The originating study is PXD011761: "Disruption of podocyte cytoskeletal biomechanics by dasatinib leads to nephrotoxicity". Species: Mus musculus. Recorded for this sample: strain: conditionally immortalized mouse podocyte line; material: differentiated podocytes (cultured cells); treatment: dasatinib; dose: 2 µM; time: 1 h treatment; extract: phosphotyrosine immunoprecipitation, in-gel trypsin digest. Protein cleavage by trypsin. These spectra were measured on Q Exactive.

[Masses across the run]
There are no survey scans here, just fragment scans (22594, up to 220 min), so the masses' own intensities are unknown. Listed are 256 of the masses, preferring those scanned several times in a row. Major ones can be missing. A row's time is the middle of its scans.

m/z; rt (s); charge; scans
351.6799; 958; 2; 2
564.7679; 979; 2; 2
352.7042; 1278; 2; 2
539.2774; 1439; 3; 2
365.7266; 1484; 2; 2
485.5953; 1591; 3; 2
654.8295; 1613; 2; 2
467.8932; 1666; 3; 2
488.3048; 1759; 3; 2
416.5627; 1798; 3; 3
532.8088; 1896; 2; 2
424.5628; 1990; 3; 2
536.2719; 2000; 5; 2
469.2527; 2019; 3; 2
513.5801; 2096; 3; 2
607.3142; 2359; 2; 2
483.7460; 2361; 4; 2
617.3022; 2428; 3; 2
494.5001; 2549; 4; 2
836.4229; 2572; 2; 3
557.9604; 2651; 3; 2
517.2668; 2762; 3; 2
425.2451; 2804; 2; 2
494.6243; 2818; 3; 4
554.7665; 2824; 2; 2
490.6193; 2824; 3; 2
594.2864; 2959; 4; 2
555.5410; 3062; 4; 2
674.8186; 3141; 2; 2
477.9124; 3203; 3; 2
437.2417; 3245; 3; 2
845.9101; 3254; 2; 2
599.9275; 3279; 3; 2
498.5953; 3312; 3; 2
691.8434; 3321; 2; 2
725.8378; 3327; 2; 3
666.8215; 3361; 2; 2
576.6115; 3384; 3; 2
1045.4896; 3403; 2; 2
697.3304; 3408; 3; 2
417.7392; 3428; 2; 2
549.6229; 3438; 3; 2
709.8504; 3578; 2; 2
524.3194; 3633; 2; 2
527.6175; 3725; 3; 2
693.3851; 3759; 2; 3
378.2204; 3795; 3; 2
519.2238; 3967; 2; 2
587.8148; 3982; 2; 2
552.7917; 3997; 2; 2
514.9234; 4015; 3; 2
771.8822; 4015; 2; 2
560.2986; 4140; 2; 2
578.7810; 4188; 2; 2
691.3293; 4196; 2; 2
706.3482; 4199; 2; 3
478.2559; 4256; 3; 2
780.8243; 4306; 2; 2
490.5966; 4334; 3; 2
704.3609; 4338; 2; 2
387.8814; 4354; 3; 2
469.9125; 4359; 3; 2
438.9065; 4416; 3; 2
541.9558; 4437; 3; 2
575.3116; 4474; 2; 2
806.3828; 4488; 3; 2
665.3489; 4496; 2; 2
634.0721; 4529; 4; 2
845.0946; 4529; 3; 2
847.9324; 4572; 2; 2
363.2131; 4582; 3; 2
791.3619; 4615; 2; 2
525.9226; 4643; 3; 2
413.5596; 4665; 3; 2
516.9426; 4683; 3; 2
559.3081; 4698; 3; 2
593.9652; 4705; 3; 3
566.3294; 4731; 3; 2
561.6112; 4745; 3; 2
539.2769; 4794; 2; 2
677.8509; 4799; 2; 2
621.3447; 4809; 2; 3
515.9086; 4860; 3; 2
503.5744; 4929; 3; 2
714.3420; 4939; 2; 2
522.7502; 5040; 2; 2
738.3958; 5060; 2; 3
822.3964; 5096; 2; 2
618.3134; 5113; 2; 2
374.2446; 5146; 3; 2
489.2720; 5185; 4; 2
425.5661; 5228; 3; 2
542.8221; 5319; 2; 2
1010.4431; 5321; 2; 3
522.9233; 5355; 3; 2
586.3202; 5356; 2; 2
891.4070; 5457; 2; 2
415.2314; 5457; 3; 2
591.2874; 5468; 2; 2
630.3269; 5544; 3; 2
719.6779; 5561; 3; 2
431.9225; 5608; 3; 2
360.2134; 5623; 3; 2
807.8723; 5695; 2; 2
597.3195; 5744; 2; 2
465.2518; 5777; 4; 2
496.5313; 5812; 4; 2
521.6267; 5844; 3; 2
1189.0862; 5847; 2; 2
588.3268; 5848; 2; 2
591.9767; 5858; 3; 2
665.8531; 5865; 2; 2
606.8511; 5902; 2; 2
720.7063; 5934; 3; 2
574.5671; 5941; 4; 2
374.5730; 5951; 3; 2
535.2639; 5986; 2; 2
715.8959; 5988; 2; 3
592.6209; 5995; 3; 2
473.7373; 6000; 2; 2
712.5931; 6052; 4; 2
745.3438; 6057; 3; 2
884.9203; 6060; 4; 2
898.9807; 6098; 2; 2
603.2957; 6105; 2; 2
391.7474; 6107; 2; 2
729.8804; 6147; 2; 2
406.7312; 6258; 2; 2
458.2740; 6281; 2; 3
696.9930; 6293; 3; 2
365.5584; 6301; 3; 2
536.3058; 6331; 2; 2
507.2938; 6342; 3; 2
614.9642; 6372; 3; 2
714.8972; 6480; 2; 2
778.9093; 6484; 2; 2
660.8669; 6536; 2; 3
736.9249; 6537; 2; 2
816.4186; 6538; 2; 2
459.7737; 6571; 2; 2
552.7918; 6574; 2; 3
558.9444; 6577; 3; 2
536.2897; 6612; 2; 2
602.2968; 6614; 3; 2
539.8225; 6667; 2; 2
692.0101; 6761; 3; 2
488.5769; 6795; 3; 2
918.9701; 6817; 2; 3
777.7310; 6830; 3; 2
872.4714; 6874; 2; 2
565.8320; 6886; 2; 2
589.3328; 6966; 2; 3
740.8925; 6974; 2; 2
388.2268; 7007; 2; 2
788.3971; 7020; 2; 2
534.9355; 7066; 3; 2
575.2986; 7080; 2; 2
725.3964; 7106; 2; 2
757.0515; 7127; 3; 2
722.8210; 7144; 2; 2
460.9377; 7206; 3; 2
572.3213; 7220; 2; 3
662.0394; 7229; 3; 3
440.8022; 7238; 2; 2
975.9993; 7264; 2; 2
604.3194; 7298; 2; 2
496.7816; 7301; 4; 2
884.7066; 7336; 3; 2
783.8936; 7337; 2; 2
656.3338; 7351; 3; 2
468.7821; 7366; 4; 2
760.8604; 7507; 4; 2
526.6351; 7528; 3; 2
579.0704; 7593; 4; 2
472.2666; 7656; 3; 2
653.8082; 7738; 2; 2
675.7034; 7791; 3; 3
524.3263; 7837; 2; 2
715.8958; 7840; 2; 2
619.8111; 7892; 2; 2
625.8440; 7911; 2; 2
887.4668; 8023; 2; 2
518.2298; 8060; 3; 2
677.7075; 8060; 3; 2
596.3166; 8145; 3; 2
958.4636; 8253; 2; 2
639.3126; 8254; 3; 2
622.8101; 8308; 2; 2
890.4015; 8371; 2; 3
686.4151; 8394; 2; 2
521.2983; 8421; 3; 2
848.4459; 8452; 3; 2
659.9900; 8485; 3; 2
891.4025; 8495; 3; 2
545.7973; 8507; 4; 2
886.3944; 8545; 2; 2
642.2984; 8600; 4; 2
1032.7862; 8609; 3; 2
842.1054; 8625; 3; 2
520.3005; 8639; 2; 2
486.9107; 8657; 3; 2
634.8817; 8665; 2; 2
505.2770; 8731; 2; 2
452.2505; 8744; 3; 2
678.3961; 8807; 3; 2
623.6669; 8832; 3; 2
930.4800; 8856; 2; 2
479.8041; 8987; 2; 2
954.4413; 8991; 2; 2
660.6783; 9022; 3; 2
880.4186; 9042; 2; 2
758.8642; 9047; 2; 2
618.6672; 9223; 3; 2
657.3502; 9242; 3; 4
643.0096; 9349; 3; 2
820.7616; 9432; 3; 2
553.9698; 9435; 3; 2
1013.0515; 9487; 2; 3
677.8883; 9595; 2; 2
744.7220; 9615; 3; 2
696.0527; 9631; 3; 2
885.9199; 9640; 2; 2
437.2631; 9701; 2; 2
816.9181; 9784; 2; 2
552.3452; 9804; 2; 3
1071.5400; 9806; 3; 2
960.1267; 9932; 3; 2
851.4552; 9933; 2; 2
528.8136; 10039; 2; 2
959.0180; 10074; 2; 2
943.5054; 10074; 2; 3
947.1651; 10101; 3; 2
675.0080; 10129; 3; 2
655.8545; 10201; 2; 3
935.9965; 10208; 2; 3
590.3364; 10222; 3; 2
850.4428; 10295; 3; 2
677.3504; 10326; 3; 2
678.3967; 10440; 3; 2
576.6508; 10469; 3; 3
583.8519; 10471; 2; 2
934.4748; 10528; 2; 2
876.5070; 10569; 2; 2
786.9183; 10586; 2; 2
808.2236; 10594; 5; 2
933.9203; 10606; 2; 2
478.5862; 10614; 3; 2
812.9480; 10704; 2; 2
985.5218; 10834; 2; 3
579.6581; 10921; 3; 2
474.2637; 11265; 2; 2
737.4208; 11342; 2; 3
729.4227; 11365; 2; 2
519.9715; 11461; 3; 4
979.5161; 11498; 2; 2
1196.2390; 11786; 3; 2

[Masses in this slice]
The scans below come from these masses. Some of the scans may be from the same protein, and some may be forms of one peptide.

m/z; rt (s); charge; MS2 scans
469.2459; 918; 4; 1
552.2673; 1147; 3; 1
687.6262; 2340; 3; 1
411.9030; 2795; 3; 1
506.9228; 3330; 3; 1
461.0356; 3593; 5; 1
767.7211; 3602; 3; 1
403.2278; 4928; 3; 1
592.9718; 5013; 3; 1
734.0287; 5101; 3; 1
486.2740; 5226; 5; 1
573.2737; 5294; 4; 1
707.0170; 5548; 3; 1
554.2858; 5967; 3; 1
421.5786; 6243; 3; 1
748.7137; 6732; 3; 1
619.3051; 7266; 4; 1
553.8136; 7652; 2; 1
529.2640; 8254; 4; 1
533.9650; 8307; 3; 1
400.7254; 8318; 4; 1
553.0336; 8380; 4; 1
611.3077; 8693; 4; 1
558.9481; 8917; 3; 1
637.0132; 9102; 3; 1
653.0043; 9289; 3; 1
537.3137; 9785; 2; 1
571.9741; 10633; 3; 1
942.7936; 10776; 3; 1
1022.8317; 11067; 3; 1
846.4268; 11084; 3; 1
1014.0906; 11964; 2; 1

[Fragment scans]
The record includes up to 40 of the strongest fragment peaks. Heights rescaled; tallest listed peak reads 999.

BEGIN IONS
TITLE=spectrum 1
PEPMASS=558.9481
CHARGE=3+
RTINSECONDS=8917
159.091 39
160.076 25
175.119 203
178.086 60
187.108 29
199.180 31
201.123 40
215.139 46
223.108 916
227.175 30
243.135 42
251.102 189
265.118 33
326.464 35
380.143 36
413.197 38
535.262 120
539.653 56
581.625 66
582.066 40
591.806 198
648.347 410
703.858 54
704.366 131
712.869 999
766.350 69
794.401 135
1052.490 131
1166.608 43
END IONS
Assigned peaks: immonium W (159.091), y1 (175.119), internal II-CO (199.180), internal EI-CO (215.139), a2 (223.108), internal II (227.175), internal EI (243.135), b2 (251.102), b3 (380.143), y7 2+ (535.262), y8 2+ (591.806), y9 2+ (648.347), y10-H2O 2+ (703.858), y10 2+ (712.869), y5 (766.350), y11 2+ (794.401), y7-NH3 (1052.490)
Candidate: SYEIIFREEFWR, probability 0.99
From: Basement membrane-specific heparan sulfate proteoglycan core protein (Hspg2, Q05793)

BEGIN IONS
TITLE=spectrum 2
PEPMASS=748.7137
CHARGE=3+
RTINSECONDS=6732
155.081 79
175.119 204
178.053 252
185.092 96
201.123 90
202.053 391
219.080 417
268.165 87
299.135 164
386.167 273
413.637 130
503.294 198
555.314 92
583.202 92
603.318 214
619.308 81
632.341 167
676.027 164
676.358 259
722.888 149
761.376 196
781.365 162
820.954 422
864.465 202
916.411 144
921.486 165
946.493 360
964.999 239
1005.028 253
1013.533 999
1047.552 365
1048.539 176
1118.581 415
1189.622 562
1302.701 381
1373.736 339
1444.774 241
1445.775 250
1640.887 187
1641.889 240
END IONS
Assigned peaks: b2-CH4SO (155.081), y1 (175.119), internal PS (185.092), internal LS (201.123), b2 (219.080), internal PVA (268.165), internal PSN (299.135), internal PSNS (386.167), y5 (503.294), y6 (632.341), y21 3+ (676.027), y21 3+ iso1 (676.358), y15 2+ (722.888), y7 (761.376), y17 2+ (820.954), y18 2+ (864.465), y19 2+ (921.486), y9 (946.493), y20 2+ (964.999), y21-NH3 2+ (1005.028), y21 2+ (1013.533), y10 (1047.552), y11 (1118.581), y12 (1189.622), y13 (1302.701), y14 (1373.736), y15 (1444.774), y15 iso1 (1445.775), y17 (1640.887), y17 iso1 (1641.889)
Candidate: AM[+15.9949]PSNSPVAALAATGKEEGLSAR, probability 0.99
From: Vesicle-associated membrane protein-associated protein B (Vapb, Q9QY76)

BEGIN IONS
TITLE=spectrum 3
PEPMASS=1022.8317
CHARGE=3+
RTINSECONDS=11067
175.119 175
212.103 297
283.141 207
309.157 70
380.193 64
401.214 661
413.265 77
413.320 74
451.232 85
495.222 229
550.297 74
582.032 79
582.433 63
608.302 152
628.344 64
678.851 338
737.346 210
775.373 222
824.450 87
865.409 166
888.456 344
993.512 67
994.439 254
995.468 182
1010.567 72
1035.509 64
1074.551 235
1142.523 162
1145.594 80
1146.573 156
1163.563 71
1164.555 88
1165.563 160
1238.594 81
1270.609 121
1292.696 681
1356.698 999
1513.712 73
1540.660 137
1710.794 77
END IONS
Assigned peaks: y1 (175.119), internal PN (212.103), internal PNA (283.141), internal PPN (309.157), internal APPN (380.193), y3 (401.214), internal PPNAD (495.222), b6 (550.297), internal PPNADL (608.302), y5 (628.344), y12 2+ (678.851), y6 (775.373), y7 (888.456), y9-CH4SO (1010.567), b10 (1035.509), y9 (1074.551), y10 (1145.594), b11 (1164.555), y12-CH4SO (1292.696), y12 (1356.698), b16 (1710.794)
Candidate: VAPPNADLEQEFQDGVPNASVIM[+15.9949]QVPER, probability 0.90
From: Mitochondrial fission factor (Mff, Q6PCP5)

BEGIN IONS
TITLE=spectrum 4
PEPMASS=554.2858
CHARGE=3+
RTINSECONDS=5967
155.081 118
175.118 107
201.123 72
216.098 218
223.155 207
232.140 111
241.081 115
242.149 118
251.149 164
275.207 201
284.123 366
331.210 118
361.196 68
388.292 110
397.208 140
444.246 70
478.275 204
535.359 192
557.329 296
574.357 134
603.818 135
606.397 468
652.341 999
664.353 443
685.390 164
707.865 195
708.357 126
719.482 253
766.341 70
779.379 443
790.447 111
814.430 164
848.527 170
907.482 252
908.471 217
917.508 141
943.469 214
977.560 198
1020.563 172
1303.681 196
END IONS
Assigned peaks: internal PG (155.081), y1 (175.118), internal SQ (216.098), y2 (232.140), internal PGE (284.123), y3 (331.210), internal PGEL (397.208), y4 (478.275), y10 2+ (603.818), y11 2+ (652.341), y5 (664.353), y12-NH3 2+ (707.865), y6 (779.379), y7 (907.482), y8 (1020.563), y11 (1303.681)
Candidate: AASQPGELKDWFVGR, probability 0.99
From: Carboxypeptidase E (Cpe, Q00493)
Probably mixed in: KVESLQEEIAFLKK (3+, m/z 554.65): y2 (275.207), y3 (388.292), b4 (444.246), y4 (535.359), b5 (557.329), y5 (606.397), b6 (685.390), y6 (719.482), b7 (814.430), y7 (848.527), b8 (943.469), y8 (977.560)

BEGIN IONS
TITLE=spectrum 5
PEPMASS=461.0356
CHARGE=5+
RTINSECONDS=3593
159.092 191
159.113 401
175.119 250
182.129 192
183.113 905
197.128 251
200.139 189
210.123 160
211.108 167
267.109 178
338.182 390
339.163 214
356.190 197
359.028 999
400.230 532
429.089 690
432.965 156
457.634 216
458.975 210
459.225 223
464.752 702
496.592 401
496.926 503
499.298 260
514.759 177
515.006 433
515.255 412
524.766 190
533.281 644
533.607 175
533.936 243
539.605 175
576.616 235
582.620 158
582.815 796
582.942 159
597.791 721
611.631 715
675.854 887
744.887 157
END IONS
Assigned peaks: immonium W (159.092), y1 (175.119), internal PV (197.128), a2 (200.139), b2-H2O (210.123), b2-NH3 (211.108), internal EH (267.109), b3-H2O (338.182), b3-NH3 (339.163), b3 (356.190), y7 2+ (400.230), p-NH3 5+ (457.634), y8 2+ (464.752), y12 3+ (496.592), y12 3+ iso1 (496.926), y4 (499.298), y9-NH3 2+ (524.766), y9 2+ (533.281), y13 3+ (539.605), y14 3+ (582.620), y10 2+ (582.815), y15 3+ (611.631), y11 2+ (675.854)
Candidate: QVQLSEEHWVHESGRPVQR, probability 0.99
From: Basement membrane-specific heparan sulfate proteoglycan core protein (Hspg2, Q05793)

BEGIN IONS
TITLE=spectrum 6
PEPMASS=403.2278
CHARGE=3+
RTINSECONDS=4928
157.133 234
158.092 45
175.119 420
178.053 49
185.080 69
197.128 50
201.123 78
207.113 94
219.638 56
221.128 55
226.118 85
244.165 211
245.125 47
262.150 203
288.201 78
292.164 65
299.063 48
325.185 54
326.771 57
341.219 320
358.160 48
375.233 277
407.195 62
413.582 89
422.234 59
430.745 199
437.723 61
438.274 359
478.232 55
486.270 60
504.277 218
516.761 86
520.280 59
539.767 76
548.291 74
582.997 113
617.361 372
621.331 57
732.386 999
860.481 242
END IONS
Assigned peaks: a2 (157.133), y1-NH3 (158.092), y1 (175.119), internal IS (201.123), y2-NH3 (245.125), y2 (262.150), internal YK (292.164), internal DLE (358.160), y3 (375.233), internal YKD (407.195), y7-NH3 2+ (422.234), y7 2+ (430.745), internal AYKD (478.232), y4-H2O (486.270), y4 (504.277), y5 (617.361), y6 (732.386), y7 (860.481)
Candidate: LAYKDLEISR, probability 0.99
From: ADP-ribosylation factor GTPase-activating protein 3 (Arfgap3, Q9D8S3)

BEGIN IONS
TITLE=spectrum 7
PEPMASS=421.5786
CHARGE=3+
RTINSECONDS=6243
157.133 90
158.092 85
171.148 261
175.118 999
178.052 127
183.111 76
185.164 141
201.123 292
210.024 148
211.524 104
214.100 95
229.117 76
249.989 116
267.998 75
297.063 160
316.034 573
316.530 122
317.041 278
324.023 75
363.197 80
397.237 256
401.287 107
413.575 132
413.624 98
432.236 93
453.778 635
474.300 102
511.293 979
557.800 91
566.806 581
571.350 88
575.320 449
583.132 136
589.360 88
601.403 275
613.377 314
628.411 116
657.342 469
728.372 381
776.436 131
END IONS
Assigned peaks: y1-NH3 (158.092), y1 (175.118), internal SI-H2O (183.111), internal SI (201.123), internal DL (229.117), y6 2+ (397.237), y7 2+ (453.778), y8 2+ (511.293), y9-NH3 2+ (566.806), y9 2+ (575.320), y5-NH3 (613.377), y6-NH3 (776.436)
Candidate: LQDLYSIVRR, probability 0.95
From: Collagen alpha-1(XVIII) chain (Col18a1, P39061)

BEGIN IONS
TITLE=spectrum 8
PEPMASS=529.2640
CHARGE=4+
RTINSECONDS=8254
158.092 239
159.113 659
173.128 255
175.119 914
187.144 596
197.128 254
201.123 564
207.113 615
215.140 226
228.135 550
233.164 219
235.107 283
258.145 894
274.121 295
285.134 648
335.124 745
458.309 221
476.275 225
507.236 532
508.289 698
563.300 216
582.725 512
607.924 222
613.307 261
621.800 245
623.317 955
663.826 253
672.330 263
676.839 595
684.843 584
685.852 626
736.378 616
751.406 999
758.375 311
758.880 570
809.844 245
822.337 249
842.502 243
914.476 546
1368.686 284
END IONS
Assigned peaks: y1-NH3 (158.092), y1 (175.119), b2 (228.135), y4 (508.289), y5 (623.317), y11 2+ (684.843), y6 (751.406), y12 2+ (758.375), y12 2+ iso1 (758.880), y7 (914.476), y11 (1368.686)
Candidate: INAYHFPDELYKDGYIR, probability 0.99
From: Ufm1-specific protease 2 (Ufsp2, Q99K23)

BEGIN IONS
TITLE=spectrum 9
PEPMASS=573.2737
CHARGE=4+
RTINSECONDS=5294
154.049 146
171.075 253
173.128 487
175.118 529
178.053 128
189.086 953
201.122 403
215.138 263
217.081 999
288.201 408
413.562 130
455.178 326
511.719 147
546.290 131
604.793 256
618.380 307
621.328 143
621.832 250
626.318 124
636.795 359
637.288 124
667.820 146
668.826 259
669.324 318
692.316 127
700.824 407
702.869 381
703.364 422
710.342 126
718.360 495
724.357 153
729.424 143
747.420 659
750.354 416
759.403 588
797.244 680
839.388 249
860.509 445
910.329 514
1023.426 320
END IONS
Assigned peaks: b8-H2O 2+ (455.178), b9-H2O 2+ (511.719), y5 (618.380), y6-H2O (729.424), y6 (747.420), b7-NH3 (797.244), y7 (860.509), b8-NH3 (910.329), b9-NH3 (1023.426)
Candidate: QSDC[+57.0215]HGEIIM[+15.9949]DQLEETKLK, probability 0.60; or other, probability 0.40
From: CD59A glycoprotein (Cd59a, O55186), if the peptide is right

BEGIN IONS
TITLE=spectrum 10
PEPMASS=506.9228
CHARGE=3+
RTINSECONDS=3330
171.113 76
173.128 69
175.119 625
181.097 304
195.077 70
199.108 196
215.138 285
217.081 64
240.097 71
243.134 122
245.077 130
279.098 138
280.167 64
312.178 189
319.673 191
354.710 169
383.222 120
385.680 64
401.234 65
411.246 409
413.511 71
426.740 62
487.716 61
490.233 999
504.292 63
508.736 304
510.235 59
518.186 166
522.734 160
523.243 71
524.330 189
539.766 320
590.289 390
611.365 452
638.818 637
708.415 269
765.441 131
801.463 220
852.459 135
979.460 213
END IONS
Assigned peaks: internal PT-CO (171.113), y1 (175.119), internal PT-H2O (181.097), internal PT (199.108), a2 (215.138), internal ED-CO (217.081), b2 (243.134), internal ED (245.077), y5 2+ (319.673), y8 2+ (490.233), y9 2+ (539.766), y10 2+ (590.289), y11 2+ (638.818), y8 (979.460)
Candidate: LEPTVPEDSGRYR, probability 0.99
From: Basement membrane-specific heparan sulfate proteoglycan core protein (Hspg2, Q05793)
Probably mixed in: QEYDESGPSIVHR (3+, m/z 506.24): y2 (312.178), y3 (411.246), y4 (524.330), y5 (611.365), y6 (708.415), y7 (765.441)

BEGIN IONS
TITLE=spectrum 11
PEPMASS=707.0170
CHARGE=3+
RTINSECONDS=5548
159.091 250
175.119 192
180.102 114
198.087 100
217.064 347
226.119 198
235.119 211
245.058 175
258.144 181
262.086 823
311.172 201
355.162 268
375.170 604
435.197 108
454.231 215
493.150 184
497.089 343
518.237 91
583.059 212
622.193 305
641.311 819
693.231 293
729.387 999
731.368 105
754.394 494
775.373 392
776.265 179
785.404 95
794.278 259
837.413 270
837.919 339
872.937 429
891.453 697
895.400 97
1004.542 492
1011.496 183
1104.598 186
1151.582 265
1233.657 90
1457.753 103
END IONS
Assigned peaks: y1 (175.119), b2-CH4SO (198.087), internal PQ (226.119), b2-NH3 (245.058), internal IGS (258.144), b2 (262.086), b3-CH4SO (311.172), internal EPQ (355.162), b3 (375.170), internal PQEV (454.231), y6 (641.311), y13 2+ (729.387), y7 (754.394), y15 2+ (837.413), y15 2+ iso1 (837.919), y16 2+ (872.937), y8 (891.453), y9 (1004.542), y13 (1457.753)
Candidate: M[+15.9949]NLASEPQEVLHIGSAHNR, probability 0.99
From: PDZ and LIM domain protein 1 (Pdlim1, O70400)

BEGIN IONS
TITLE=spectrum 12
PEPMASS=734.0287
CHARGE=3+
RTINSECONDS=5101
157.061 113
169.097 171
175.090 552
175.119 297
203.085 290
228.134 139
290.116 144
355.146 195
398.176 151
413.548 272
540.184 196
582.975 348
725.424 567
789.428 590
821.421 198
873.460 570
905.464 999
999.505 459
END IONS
Assigned peaks: internal PA (169.097), a2 (175.090), y1 (175.119), b2 (203.085), b3 (290.116), y7 (789.428), y15 2+ (821.421), y17-CH4SO 2+ (873.460), y17 2+ (905.464), y19 2+ (999.505)
Candidate: MASTPASYGNTTTKPM[+15.9949]GLLSR, probability 0.90
From: Sec1 family domain-containing protein 1 (Scfd1, Q8BRF7)

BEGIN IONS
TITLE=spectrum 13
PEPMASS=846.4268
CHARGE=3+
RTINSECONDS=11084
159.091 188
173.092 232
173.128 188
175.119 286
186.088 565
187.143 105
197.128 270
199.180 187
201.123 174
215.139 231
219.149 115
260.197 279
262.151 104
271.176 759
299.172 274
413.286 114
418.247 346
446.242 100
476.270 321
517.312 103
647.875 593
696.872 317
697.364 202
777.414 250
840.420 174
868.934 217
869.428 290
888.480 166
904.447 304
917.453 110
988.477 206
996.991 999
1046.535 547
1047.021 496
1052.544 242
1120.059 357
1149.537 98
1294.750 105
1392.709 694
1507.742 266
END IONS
Assigned peaks: internal TA (173.092), internal IS-CO (173.128), b3 (186.088), internal IS (201.123), y2 (260.197), a4 (271.176), b4 (299.172), a5 (418.247), b5 (446.242), y4 (476.270), y12 2+ (696.872), y7 (777.414), y15 2+ (840.420), y16 2+ (868.934), y17 2+ (904.447), y19-NH3 2+ (988.477), y19 2+ (996.991), y20 2+ (1046.535), y9 (1052.544), y21 2+ (1120.059), y12 (1392.709), y13 (1507.742)
Candidate: GAGLFVGQAGTADPDKFQGMISELK, probability 0.99
From: Collagen alpha-1(XVIII) chain (Col18a1, P39061)

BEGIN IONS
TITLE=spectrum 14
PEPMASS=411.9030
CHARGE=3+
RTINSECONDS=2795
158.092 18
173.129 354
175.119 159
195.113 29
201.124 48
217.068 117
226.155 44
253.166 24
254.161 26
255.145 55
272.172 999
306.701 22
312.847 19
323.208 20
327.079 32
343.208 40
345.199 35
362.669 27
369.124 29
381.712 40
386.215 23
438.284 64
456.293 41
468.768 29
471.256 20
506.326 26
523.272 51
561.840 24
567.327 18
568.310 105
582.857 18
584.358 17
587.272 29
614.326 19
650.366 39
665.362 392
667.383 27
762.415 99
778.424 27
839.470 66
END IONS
Assigned peaks: y1-NH3 (158.092), a2 (173.129), y1 (175.119), internal PP (195.113), b2 (201.124), internal PK (226.155), y2-H2O (254.161), y2-NH3 (255.145), y2 (272.172), y8 3+ (312.847), internal PPK (323.208), y9 3+ (345.199), y8 2+ (468.768), internal KLND (471.256), internal PKLND (568.310), y5 (614.326), internal PPKLND (665.362), y7 (839.470)
Candidate: SLPPPKLNDPR, probability 0.99
From: NADH dehydrogenase [ubiquinone] 1 subunit C2 (Ndufc2, Q9CQ54)

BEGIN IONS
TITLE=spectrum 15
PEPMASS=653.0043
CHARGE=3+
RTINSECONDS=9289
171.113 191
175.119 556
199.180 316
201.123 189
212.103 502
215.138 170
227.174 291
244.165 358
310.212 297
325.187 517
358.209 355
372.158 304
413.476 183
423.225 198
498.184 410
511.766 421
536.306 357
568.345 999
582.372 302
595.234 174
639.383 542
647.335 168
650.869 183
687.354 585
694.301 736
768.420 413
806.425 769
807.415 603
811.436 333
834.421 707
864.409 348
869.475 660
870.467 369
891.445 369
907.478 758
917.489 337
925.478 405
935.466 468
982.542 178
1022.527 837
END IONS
Assigned peaks: b9 2+ (511.766), p-NH3 3+ (647.335), y6-H2O (687.354), y7 (806.425), y14 2+ (807.415), y8 (935.466), b9 (1022.527)
Candidate: TKNILM[+15.9949]FTGETEATKEK, probability 0.40; or RWC[+57.0215]VLKDETFLWFR as its M+1 isotope, probability 0.05; or other, probability 0.55
From: RNA polymerase-associated protein CTR9 homolog (Ctr9, Q62018), if the peptide is right

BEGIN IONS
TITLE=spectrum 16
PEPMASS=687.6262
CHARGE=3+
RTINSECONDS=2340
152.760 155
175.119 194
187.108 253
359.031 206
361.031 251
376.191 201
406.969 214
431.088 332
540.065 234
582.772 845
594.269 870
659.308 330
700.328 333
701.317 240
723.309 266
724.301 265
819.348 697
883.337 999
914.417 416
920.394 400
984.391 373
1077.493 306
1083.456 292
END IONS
Assigned peaks: y1 (175.119), a2 (187.108), y3 (376.191), y5 (594.269), y6-CH4SO (659.308), y6 (723.309), y7 (883.337), b9 (914.417), y8-CH4SO (920.394), y8 (984.391), b10 (1077.493), y9-CH4SO (1083.456)
Candidate: DVKEADQGAYTC[+57.0215]EAM[+15.9949]NSR, probability 0.90
From: Basement membrane-specific heparan sulfate proteoglycan core protein (Hspg2, Q05793)

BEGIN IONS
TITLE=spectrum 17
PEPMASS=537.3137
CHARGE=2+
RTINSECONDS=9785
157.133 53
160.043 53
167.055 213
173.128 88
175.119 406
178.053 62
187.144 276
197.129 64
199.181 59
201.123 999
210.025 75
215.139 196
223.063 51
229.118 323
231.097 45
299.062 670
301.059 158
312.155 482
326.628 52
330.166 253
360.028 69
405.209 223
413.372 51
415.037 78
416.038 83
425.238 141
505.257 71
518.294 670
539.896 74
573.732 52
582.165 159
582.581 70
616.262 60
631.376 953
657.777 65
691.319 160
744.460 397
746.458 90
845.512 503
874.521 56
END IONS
Assigned peaks: y1 (175.119), internal LT-CO (187.144), internal LT-H2O (197.129), a2 (201.123), internal LT (215.139), b2 (229.118), internal TE (231.097), b3-H2O (312.155), b3 (330.166), y3 (405.209), b4-H2O (425.238), y4 (518.294), y5 (631.376), y6 (744.460), y7 (845.512)
Candidate: DLTLLITER, probability 0.99
From: Protein shisa-4 (Shisa4, Q8CA71)

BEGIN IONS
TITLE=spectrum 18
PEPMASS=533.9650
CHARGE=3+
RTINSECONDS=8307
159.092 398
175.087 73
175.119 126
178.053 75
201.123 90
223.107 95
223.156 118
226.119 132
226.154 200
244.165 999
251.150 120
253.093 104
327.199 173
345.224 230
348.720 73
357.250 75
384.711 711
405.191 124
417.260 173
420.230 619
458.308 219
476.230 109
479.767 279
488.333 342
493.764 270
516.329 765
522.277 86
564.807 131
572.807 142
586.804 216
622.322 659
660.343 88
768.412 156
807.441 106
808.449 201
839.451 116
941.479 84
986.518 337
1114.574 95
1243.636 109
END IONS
Assigned peaks: immonium W (159.092), y2-H2O (226.154), y2 (244.165), internal HD (253.093), b5 2+ (327.199), y3 (357.250), b6 2+ (384.711), internal AFW (405.191), b3 (417.260), b7 2+ (420.230), internal AFWA (476.230), a4 (488.333), b8 2+ (493.764), b4 (516.329), b9 2+ (586.804), b10 2+ (622.322), b6 (768.412), b7 (839.451), b8 (986.518), b10 (1243.636)
Candidate: RFLVHDAFWALPK, probability 0.99
From: Basement membrane-specific heparan sulfate proteoglycan core protein (Hspg2, Q05793)

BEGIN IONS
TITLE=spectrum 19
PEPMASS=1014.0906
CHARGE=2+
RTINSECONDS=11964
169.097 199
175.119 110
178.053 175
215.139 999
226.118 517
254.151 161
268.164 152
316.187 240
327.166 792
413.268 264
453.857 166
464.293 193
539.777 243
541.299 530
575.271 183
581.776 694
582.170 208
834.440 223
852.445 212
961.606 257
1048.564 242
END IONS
Assigned peaks: internal PA (169.097), y2 (215.139), internal PQ (226.118), b3-H2O (254.151), internal PAV (268.164), y3 (316.187), internal PQT (327.166), b5-H2O (464.293), y5 (541.299), y8-H2O (834.440), y8 (852.445), b10-H2O (961.606), y10 (1048.564)
Candidate: GTLLPAVLTLPVPDVPQTPV, probability 0.90
From: Kelch domain-containing protein 7A (Klhdc7a, A2APT9)

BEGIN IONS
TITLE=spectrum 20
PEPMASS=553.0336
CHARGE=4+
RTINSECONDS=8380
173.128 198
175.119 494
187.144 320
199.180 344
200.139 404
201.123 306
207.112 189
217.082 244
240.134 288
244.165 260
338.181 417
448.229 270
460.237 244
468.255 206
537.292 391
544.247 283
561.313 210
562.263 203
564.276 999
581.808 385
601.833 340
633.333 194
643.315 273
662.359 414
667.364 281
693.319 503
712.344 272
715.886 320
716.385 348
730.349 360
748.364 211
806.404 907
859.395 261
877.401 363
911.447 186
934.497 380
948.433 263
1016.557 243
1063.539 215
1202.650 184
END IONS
Assigned peaks: y1 (175.119), internal SE (217.082), y2 (338.181), b4-H2O (544.247), b4 (562.263), y4 (564.276), y9 2+ (581.808), b5-H2O (643.315), y5 (693.319), b6-H2O (730.349), b6 (748.364), y6 (806.404), b7-H2O (859.395), b7 (877.401), y7 (934.497), b8 (948.433), y8 (1063.539)
Candidate: EFREVSEAVVEKLEPEYR, probability 0.99
From: Basement membrane-specific heparan sulfate proteoglycan core protein (Hspg2, Q05793)

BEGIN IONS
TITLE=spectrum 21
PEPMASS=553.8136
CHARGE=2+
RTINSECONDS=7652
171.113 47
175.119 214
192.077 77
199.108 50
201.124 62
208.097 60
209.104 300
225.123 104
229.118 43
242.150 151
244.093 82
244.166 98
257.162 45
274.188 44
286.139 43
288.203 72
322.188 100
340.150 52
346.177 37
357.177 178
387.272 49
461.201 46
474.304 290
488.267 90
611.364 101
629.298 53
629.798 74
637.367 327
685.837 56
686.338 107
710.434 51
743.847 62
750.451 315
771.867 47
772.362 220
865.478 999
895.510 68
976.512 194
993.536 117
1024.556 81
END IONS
Assigned peaks: y1 (175.119), internal SI (201.124), b2-NH3 (225.123), internal DL (229.118), b2 (242.150), internal QD (244.093), y2-NH3 (257.162), y2 (274.188), b3-NH3 (340.150), b3 (357.177), y3 (387.272), y4 (474.304), y8-H2O 2+ (488.267), y5 (637.367), y6 (750.451), y7 (865.478), y8-NH3 (976.512), y8 (993.536)
Candidate: LQDLYSIVR, probability 0.99
From: Collagen alpha-1(XVIII) chain (Col18a1, P39061)

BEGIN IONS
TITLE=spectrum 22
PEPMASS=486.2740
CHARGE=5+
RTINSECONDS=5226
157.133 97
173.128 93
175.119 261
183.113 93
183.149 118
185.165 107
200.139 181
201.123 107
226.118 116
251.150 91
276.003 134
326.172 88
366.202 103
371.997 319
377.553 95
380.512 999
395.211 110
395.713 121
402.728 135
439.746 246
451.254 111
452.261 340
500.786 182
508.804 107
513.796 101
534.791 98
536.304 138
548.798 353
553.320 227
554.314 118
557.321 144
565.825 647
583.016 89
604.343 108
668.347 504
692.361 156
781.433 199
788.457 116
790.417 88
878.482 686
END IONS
Assigned peaks: y1 (175.119), a2 (200.139), internal PQ (226.118), internal LH (251.150), internal PLD (326.172), b11 3+ (377.553), y7 2+ (439.746), y4 (553.320), b11 2+ (565.825), y5 (668.347), y6 (781.433), y7 (878.482)
Candidate: NLVLHTARPGAPPPQPLDLQHR, probability 0.90
From: Basement membrane-specific heparan sulfate proteoglycan core protein (Hspg2, Q05793)

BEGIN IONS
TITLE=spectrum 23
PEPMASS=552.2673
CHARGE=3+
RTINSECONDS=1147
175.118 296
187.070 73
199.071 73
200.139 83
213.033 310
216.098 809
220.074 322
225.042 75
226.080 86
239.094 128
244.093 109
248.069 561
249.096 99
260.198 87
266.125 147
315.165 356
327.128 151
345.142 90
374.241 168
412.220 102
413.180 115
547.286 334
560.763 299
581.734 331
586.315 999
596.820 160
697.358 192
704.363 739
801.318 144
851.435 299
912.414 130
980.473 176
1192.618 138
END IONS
Assigned peaks: internal SQ (216.098), a2 (220.074), b2 (248.069), y2 (260.198), internal HQ (266.125), internal SQV (315.165), internal PDN (327.128), y3 (374.241), y9 2+ (547.286), y5 (586.315), y10 2+ (596.820), y6-NH3 (697.358), y12 2+ (704.363), y7 (851.435), y8 (980.473), y10 (1192.618)
Candidate: SC[+57.0215]SQVLEHQPDNIK, probability 0.99
From: Peptidyl-prolyl cis-trans isomerase FKBP8 (Fkbp8, O35465)

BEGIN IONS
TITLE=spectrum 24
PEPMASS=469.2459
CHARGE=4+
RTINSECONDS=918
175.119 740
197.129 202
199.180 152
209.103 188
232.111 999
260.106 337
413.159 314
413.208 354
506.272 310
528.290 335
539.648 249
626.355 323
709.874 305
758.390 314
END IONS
Assigned peaks: y1 (175.119), internal VP (197.129), internal AH (209.103), a2 (232.111), b2 (260.106), y4 (626.355), y12 2+ (709.874), y13 2+ (758.390)
Candidate: C[+57.0215]VVPGQAHAQVTWHKR, probability 0.90
From: Basement membrane-specific heparan sulfate proteoglycan core protein (Hspg2, Q05793)

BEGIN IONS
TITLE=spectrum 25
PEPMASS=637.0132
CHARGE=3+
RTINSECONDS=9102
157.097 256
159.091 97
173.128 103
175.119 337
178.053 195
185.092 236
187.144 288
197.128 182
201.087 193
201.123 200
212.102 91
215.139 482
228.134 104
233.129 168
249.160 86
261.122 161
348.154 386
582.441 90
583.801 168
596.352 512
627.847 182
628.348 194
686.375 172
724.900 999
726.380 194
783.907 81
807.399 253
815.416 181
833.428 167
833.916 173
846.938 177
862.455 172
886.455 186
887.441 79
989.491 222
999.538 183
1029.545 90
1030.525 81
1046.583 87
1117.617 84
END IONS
Assigned peaks: a2 (157.097), b2 (185.092), b3 (348.154), y11 2+ (627.847), y11 2+ iso1 (628.348), y13 2+ (724.900), y7 (862.455), b10-H2O (1029.545), y9 (1046.583), y10 (1117.617)
Candidate: SPYIPPHAALC[+57.0215]LEVTLK, probability 0.90
From: Peptidyl-prolyl cis-trans isomerase FKBP8 (Fkbp8, O35465)

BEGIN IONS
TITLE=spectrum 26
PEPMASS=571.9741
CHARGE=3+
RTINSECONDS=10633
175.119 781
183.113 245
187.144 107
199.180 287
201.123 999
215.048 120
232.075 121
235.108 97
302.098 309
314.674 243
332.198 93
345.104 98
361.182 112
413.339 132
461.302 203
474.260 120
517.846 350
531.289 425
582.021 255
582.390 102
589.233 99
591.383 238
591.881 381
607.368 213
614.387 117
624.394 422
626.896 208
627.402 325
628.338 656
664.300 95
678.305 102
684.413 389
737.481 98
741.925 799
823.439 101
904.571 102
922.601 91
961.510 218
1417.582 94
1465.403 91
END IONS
Assigned peaks: y1 (175.119), b2 (232.075), internal DDA (302.098), internal AFI (332.198), y8 2+ (461.302), y9 2+ (517.846), y10 2+ (591.383), y5-NH3 (607.368), y5 (624.394), y11 2+ (626.896), y12 2+ (684.413), y6 (737.481), y13 2+ (741.925), y8-NH3 (904.571)
Candidate: AC[+57.0215]DDAFIALLPVRPR, probability 0.99
From: Paternally-expressed gene 3 protein (Peg3, Q3URU2)

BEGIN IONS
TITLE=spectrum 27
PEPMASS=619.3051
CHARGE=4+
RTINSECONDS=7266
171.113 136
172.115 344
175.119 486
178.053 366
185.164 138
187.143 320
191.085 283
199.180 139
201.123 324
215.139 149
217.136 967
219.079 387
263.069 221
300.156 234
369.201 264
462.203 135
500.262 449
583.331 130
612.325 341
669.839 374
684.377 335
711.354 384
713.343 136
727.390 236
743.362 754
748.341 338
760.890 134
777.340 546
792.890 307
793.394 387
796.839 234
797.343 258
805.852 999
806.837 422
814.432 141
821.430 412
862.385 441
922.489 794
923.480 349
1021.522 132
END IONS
Assigned peaks: y1 (175.119), a2 (191.085), b2 (219.079), y3 (369.201), b5 (462.203), y5 (583.331), y11 2+ (612.325), y12 2+ (669.839), y6 (684.377), y13-CH4SO 2+ (711.354), b8-CH4SO (713.343), y13 2+ (743.362), y14-CH4SO 2+ (760.890), b8 (777.340), y14 2+ (792.890), y14 2+ iso1 (793.394), y7 (821.430), y8 (922.489)
Candidate: M[+15.9949]ASVGLSDIVM[+15.9949]DTTVTHTTIHGR, probability 0.99
From: Basement membrane-specific heparan sulfate proteoglycan core protein (Hspg2, Q05793)

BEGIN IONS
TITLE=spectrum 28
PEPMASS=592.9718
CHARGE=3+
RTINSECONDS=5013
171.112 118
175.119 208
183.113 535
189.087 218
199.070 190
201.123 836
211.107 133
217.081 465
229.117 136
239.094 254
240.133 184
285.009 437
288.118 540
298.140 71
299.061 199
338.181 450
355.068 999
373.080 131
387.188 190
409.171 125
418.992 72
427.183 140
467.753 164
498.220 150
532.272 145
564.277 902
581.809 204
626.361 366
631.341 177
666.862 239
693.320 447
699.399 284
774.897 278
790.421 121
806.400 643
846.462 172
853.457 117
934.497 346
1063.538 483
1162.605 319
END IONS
Against scan 20, the neutral mass is about 432.21 Da lighter. Recurring here: that scan's y1, y2, y4, y5, y6, y7, y8 and y9 2+.
Assigned peaks: internal AV (171.112), y1 (175.119), internal SE-CO (189.087), internal SE-H2O (199.070), a2 (201.123), b2-H2O (211.107), internal SE (217.081), b2 (229.117), internal SEA (288.118), b3-H2O (298.140), y2 (338.181), internal VSEA (387.188), b4-H2O (427.183), y7 2+ (467.753), b5-H2O (498.220), y8 2+ (532.272), y4 (564.277), y9 2+ (581.809), y10 2+ (631.341), y11 2+ (666.862), y5 (693.320), y13 2+ (774.897), y6 (806.400), y7 (934.497), y8 (1063.538), y9 (1162.605)
Candidate: EVSEAVVEKLEPEYR, probability 0.99
From: Basement membrane-specific heparan sulfate proteoglycan core protein (Hspg2, Q05793)

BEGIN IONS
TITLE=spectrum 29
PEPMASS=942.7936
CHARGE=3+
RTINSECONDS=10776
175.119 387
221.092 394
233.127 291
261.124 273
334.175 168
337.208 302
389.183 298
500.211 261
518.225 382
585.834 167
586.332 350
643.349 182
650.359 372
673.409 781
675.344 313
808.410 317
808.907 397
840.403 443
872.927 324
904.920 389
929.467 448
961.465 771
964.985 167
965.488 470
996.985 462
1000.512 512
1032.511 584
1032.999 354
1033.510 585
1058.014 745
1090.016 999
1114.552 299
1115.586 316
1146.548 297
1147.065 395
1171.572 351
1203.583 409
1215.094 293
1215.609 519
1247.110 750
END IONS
Assigned peaks: y1 (175.119), b2 (221.092), b3 (334.175), y6 2+ (337.208), b5-NH3 (518.225), y12-CH4SO 2+ (643.349), y6 (673.409), y12 2+ (675.344), y16 2+ (840.403), y17-CH4SO 2+ (872.927), y17 2+ (904.920), y18-CH4SO 2+ (929.467), y18 2+ (961.465), y19-CH4SO 2+ (964.985), y19 2+ (996.985), b10-H2O (1000.512), y20 2+ (1032.511), y21-CH4SO 2+ (1058.014), y21 2+ (1090.016), y22-CH4SO 2+ (1114.552), y22 2+ (1146.548), y23 2+ (1203.583)
Candidate: YGISNLDAAIEGASDDM[+15.9949]TVVDAASLRR, probability 0.99
From: Mitochondrial fission factor (Mff, Q6PCP5)

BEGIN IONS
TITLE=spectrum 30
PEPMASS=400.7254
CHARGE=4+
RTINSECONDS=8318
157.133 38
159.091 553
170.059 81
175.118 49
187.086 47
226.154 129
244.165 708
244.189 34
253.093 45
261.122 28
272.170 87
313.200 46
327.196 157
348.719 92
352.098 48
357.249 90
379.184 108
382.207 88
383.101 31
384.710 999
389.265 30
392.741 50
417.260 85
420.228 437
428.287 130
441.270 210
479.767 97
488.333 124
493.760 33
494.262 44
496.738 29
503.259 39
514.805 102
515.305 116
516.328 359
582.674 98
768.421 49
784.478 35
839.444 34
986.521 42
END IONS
The same neutral mass as scan 18, in a different charge state and at about the same time. Shared peaks include scan 18's b6, b6 2+, b7, b7 2+, b8, b8 2+, y2 and y3.
Assigned peaks: immonium W (159.091), y2-H2O (226.154), y2 (244.165), internal HD (253.093), b5 2+ (327.196), y3 (357.249), b6 2+ (384.710), a3 (389.265), b3 (417.260), b7 2+ (420.228), y4 (428.287), a4 (488.333), b8 2+ (493.760), b4 (516.328), b6 (768.421), b7 (839.444), b8 (986.521)
Candidate: RFLVHDAFWALPK, probability 0.99
From: Basement membrane-specific heparan sulfate proteoglycan core protein (Hspg2, Q05793)

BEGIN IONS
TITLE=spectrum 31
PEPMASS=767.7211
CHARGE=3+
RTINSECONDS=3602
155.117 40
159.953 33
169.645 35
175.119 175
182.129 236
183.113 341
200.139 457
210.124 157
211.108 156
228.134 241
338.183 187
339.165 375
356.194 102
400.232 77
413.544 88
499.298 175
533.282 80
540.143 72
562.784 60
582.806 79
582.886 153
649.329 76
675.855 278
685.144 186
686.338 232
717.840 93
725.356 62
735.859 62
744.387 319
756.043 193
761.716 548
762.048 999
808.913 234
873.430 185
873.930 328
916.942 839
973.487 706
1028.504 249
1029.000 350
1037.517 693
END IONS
Same neutral mass as scan 5, in a different charge state and at about the same time. The peaks in common include scan 5's b3, y1, y4, y7 2+, y9 2+ and y11 2+.
Assigned peaks: y1 (175.119), a2 (200.139), b2-H2O (210.124), b2-NH3 (211.108), b2 (228.134), b3-H2O (338.183), b3-NH3 (339.165), b3 (356.194), y7 2+ (400.232), y4 (499.298), y9 2+ (533.282), y16 3+ (649.329), y11 2+ (675.855), y12 2+ (744.387), p-H2O 3+ (761.716), p-NH3 3+ (762.048), y13 2+ (808.913), y14 2+ (873.430), y14 2+ iso1 (873.930), y15 2+ (916.942), y16 2+ (973.487), y17-H2O 2+ (1028.504), y17-NH3 2+ (1029.000), y17 2+ (1037.517)
Candidate: QVQLSEEHWVHESGRPVQR, probability 0.99
From: Basement membrane-specific heparan sulfate proteoglycan core protein (Hspg2, Q05793)

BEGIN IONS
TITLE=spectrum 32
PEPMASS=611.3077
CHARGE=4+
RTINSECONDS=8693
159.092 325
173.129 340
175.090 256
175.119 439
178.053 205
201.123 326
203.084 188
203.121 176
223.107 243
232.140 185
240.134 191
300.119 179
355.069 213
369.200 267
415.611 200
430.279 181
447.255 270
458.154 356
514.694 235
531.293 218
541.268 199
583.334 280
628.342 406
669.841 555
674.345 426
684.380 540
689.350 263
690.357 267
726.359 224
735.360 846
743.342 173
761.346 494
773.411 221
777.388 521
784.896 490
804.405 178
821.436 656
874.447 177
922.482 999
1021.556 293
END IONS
Relative to scan 27, the neutral mass is about 31.99 Da lighter. Shared peaks include scan 27's y1, y3, y5, y6, y7, y8 and y12 2+.
Assigned peaks: internal LS-CO (173.129), a2 (175.090), y1 (175.119), internal LS (201.123), b2 (203.084), y2 (232.140), y3 (369.200), y5 (583.334), y12 2+ (669.841), y6 (684.380), y13-H2O 2+ (726.359), y13 2+ (735.360), b8-H2O (743.342), b8 (761.346), y14 2+ (784.896), y7-NH3 (804.405), y7 (821.436), y8 (922.482), y9 (1021.556)
Candidate: MASVGLSDIVMDTTVTHTTIHGR, probability 0.99
From: Basement membrane-specific heparan sulfate proteoglycan core protein (Hspg2, Q05793)

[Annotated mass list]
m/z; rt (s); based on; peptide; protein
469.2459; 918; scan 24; C[+57.0215]VVPGQAHAQVTWHKR; Hspg2
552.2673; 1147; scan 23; SC[+57.0215]SQVLEHQPDNIK; Fkbp8
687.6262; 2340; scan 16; DVKEADQGAYTC[+57.0215]EAM[+15.9949]NSR; Hspg2
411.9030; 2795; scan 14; SLPPPKLNDPR; Ndufc2
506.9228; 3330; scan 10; LEPTVPEDSGRYR; Hspg2
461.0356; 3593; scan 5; QVQLSEEHWVHESGRPVQR; Hspg2
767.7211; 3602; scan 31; QVQLSEEHWVHESGRPVQR; Hspg2
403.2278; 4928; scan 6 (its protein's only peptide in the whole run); LAYKDLEISR; Arfgap3 (rests on one peptide)
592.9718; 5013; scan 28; EVSEAVVEKLEPEYR; Hspg2
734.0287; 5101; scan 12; MASTPASYGNTTTKPM[+15.9949]GLLSR; Scfd1
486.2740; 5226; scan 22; NLVLHTARPGAPPPQPLDLQHR; Hspg2
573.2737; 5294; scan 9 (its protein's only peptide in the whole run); QSDC[+57.0215]HGEIIM[+15.9949]DQLEETKLK (uncertain); Cd59a, if the peptide is right (rests on one peptide)
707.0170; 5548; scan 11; M[+15.9949]NLASEPQEVLHIGSAHNR; Pdlim1
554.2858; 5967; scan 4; AASQPGELKDWFVGR; Cpe
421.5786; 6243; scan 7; LQDLYSIVRR; Col18a1
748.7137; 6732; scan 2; AM[+15.9949]PSNSPVAALAATGKEEGLSAR; Vapb
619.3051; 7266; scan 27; M[+15.9949]ASVGLSDIVM[+15.9949]DTTVTHTTIHGR; Hspg2
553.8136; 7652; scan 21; LQDLYSIVR; Col18a1
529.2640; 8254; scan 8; INAYHFPDELYKDGYIR; Ufsp2
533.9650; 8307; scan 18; RFLVHDAFWALPK; Hspg2
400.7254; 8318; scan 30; RFLVHDAFWALPK; Hspg2
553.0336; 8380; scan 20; EFREVSEAVVEKLEPEYR; Hspg2
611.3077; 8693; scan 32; MASVGLSDIVMDTTVTHTTIHGR; Hspg2
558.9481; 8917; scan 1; SYEIIFREEFWR; Hspg2
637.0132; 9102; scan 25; SPYIPPHAALC[+57.0215]LEVTLK; Fkbp8
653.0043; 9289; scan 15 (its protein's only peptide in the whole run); TKNILM[+15.9949]FTGETEATKEK (only a guess); Ctr9, if the peptide is right (rests on one peptide)
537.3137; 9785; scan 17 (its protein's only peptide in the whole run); DLTLLITER; Shisa4 (rests on one peptide)
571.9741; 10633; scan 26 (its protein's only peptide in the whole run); AC[+57.0215]DDAFIALLPVRPR; Peg3 (rests on one peptide)
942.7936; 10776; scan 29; YGISNLDAAIEGASDDM[+15.9949]TVVDAASLRR; Mff
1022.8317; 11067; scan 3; VAPPNADLEQEFQDGVPNASVIM[+15.9949]QVPER; Mff
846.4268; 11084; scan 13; GAGLFVGQAGTADPDKFQGMISELK; Col18a1
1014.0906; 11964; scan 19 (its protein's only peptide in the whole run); GTLLPAVLTLPVPDVPQTPV; Klhdc7a (rests on one peptide)

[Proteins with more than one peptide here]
- Scans 1, 5, 10, 16, 18, 20, 22, 24, 27, 28, 30, 31 and 32: 10 peptides of Basement membrane-specific heparan sulfate proteoglycan core protein (Hspg2, Q05793). These scans cover residues 107-124, 468-485, 588-600, 661-679, 702-724, 1458-1469, 2170-2185, 2673-2685 and 3674-3695 of its 3707 residues.
- Scans 3 and 29: 2 peptides of Mitochondrial fission factor (Mff, Q6PCP5). These scans cover residues 29-56 and 221-247 of its 291 residues.
- Scans 7, 13 and 21: 3 peptides of Collagen alpha-1(XVIII) chain (Col18a1, P39061). These scans cover residues 651-675 and 1644-1653 of its 1774 residues.
- Scans 23 and 25: 2 peptides of Peptidyl-prolyl cis-trans isomerase FKBP8 (Fkbp8, O35465). These scans cover residues 175-191 and 284-297 of its 402 residues.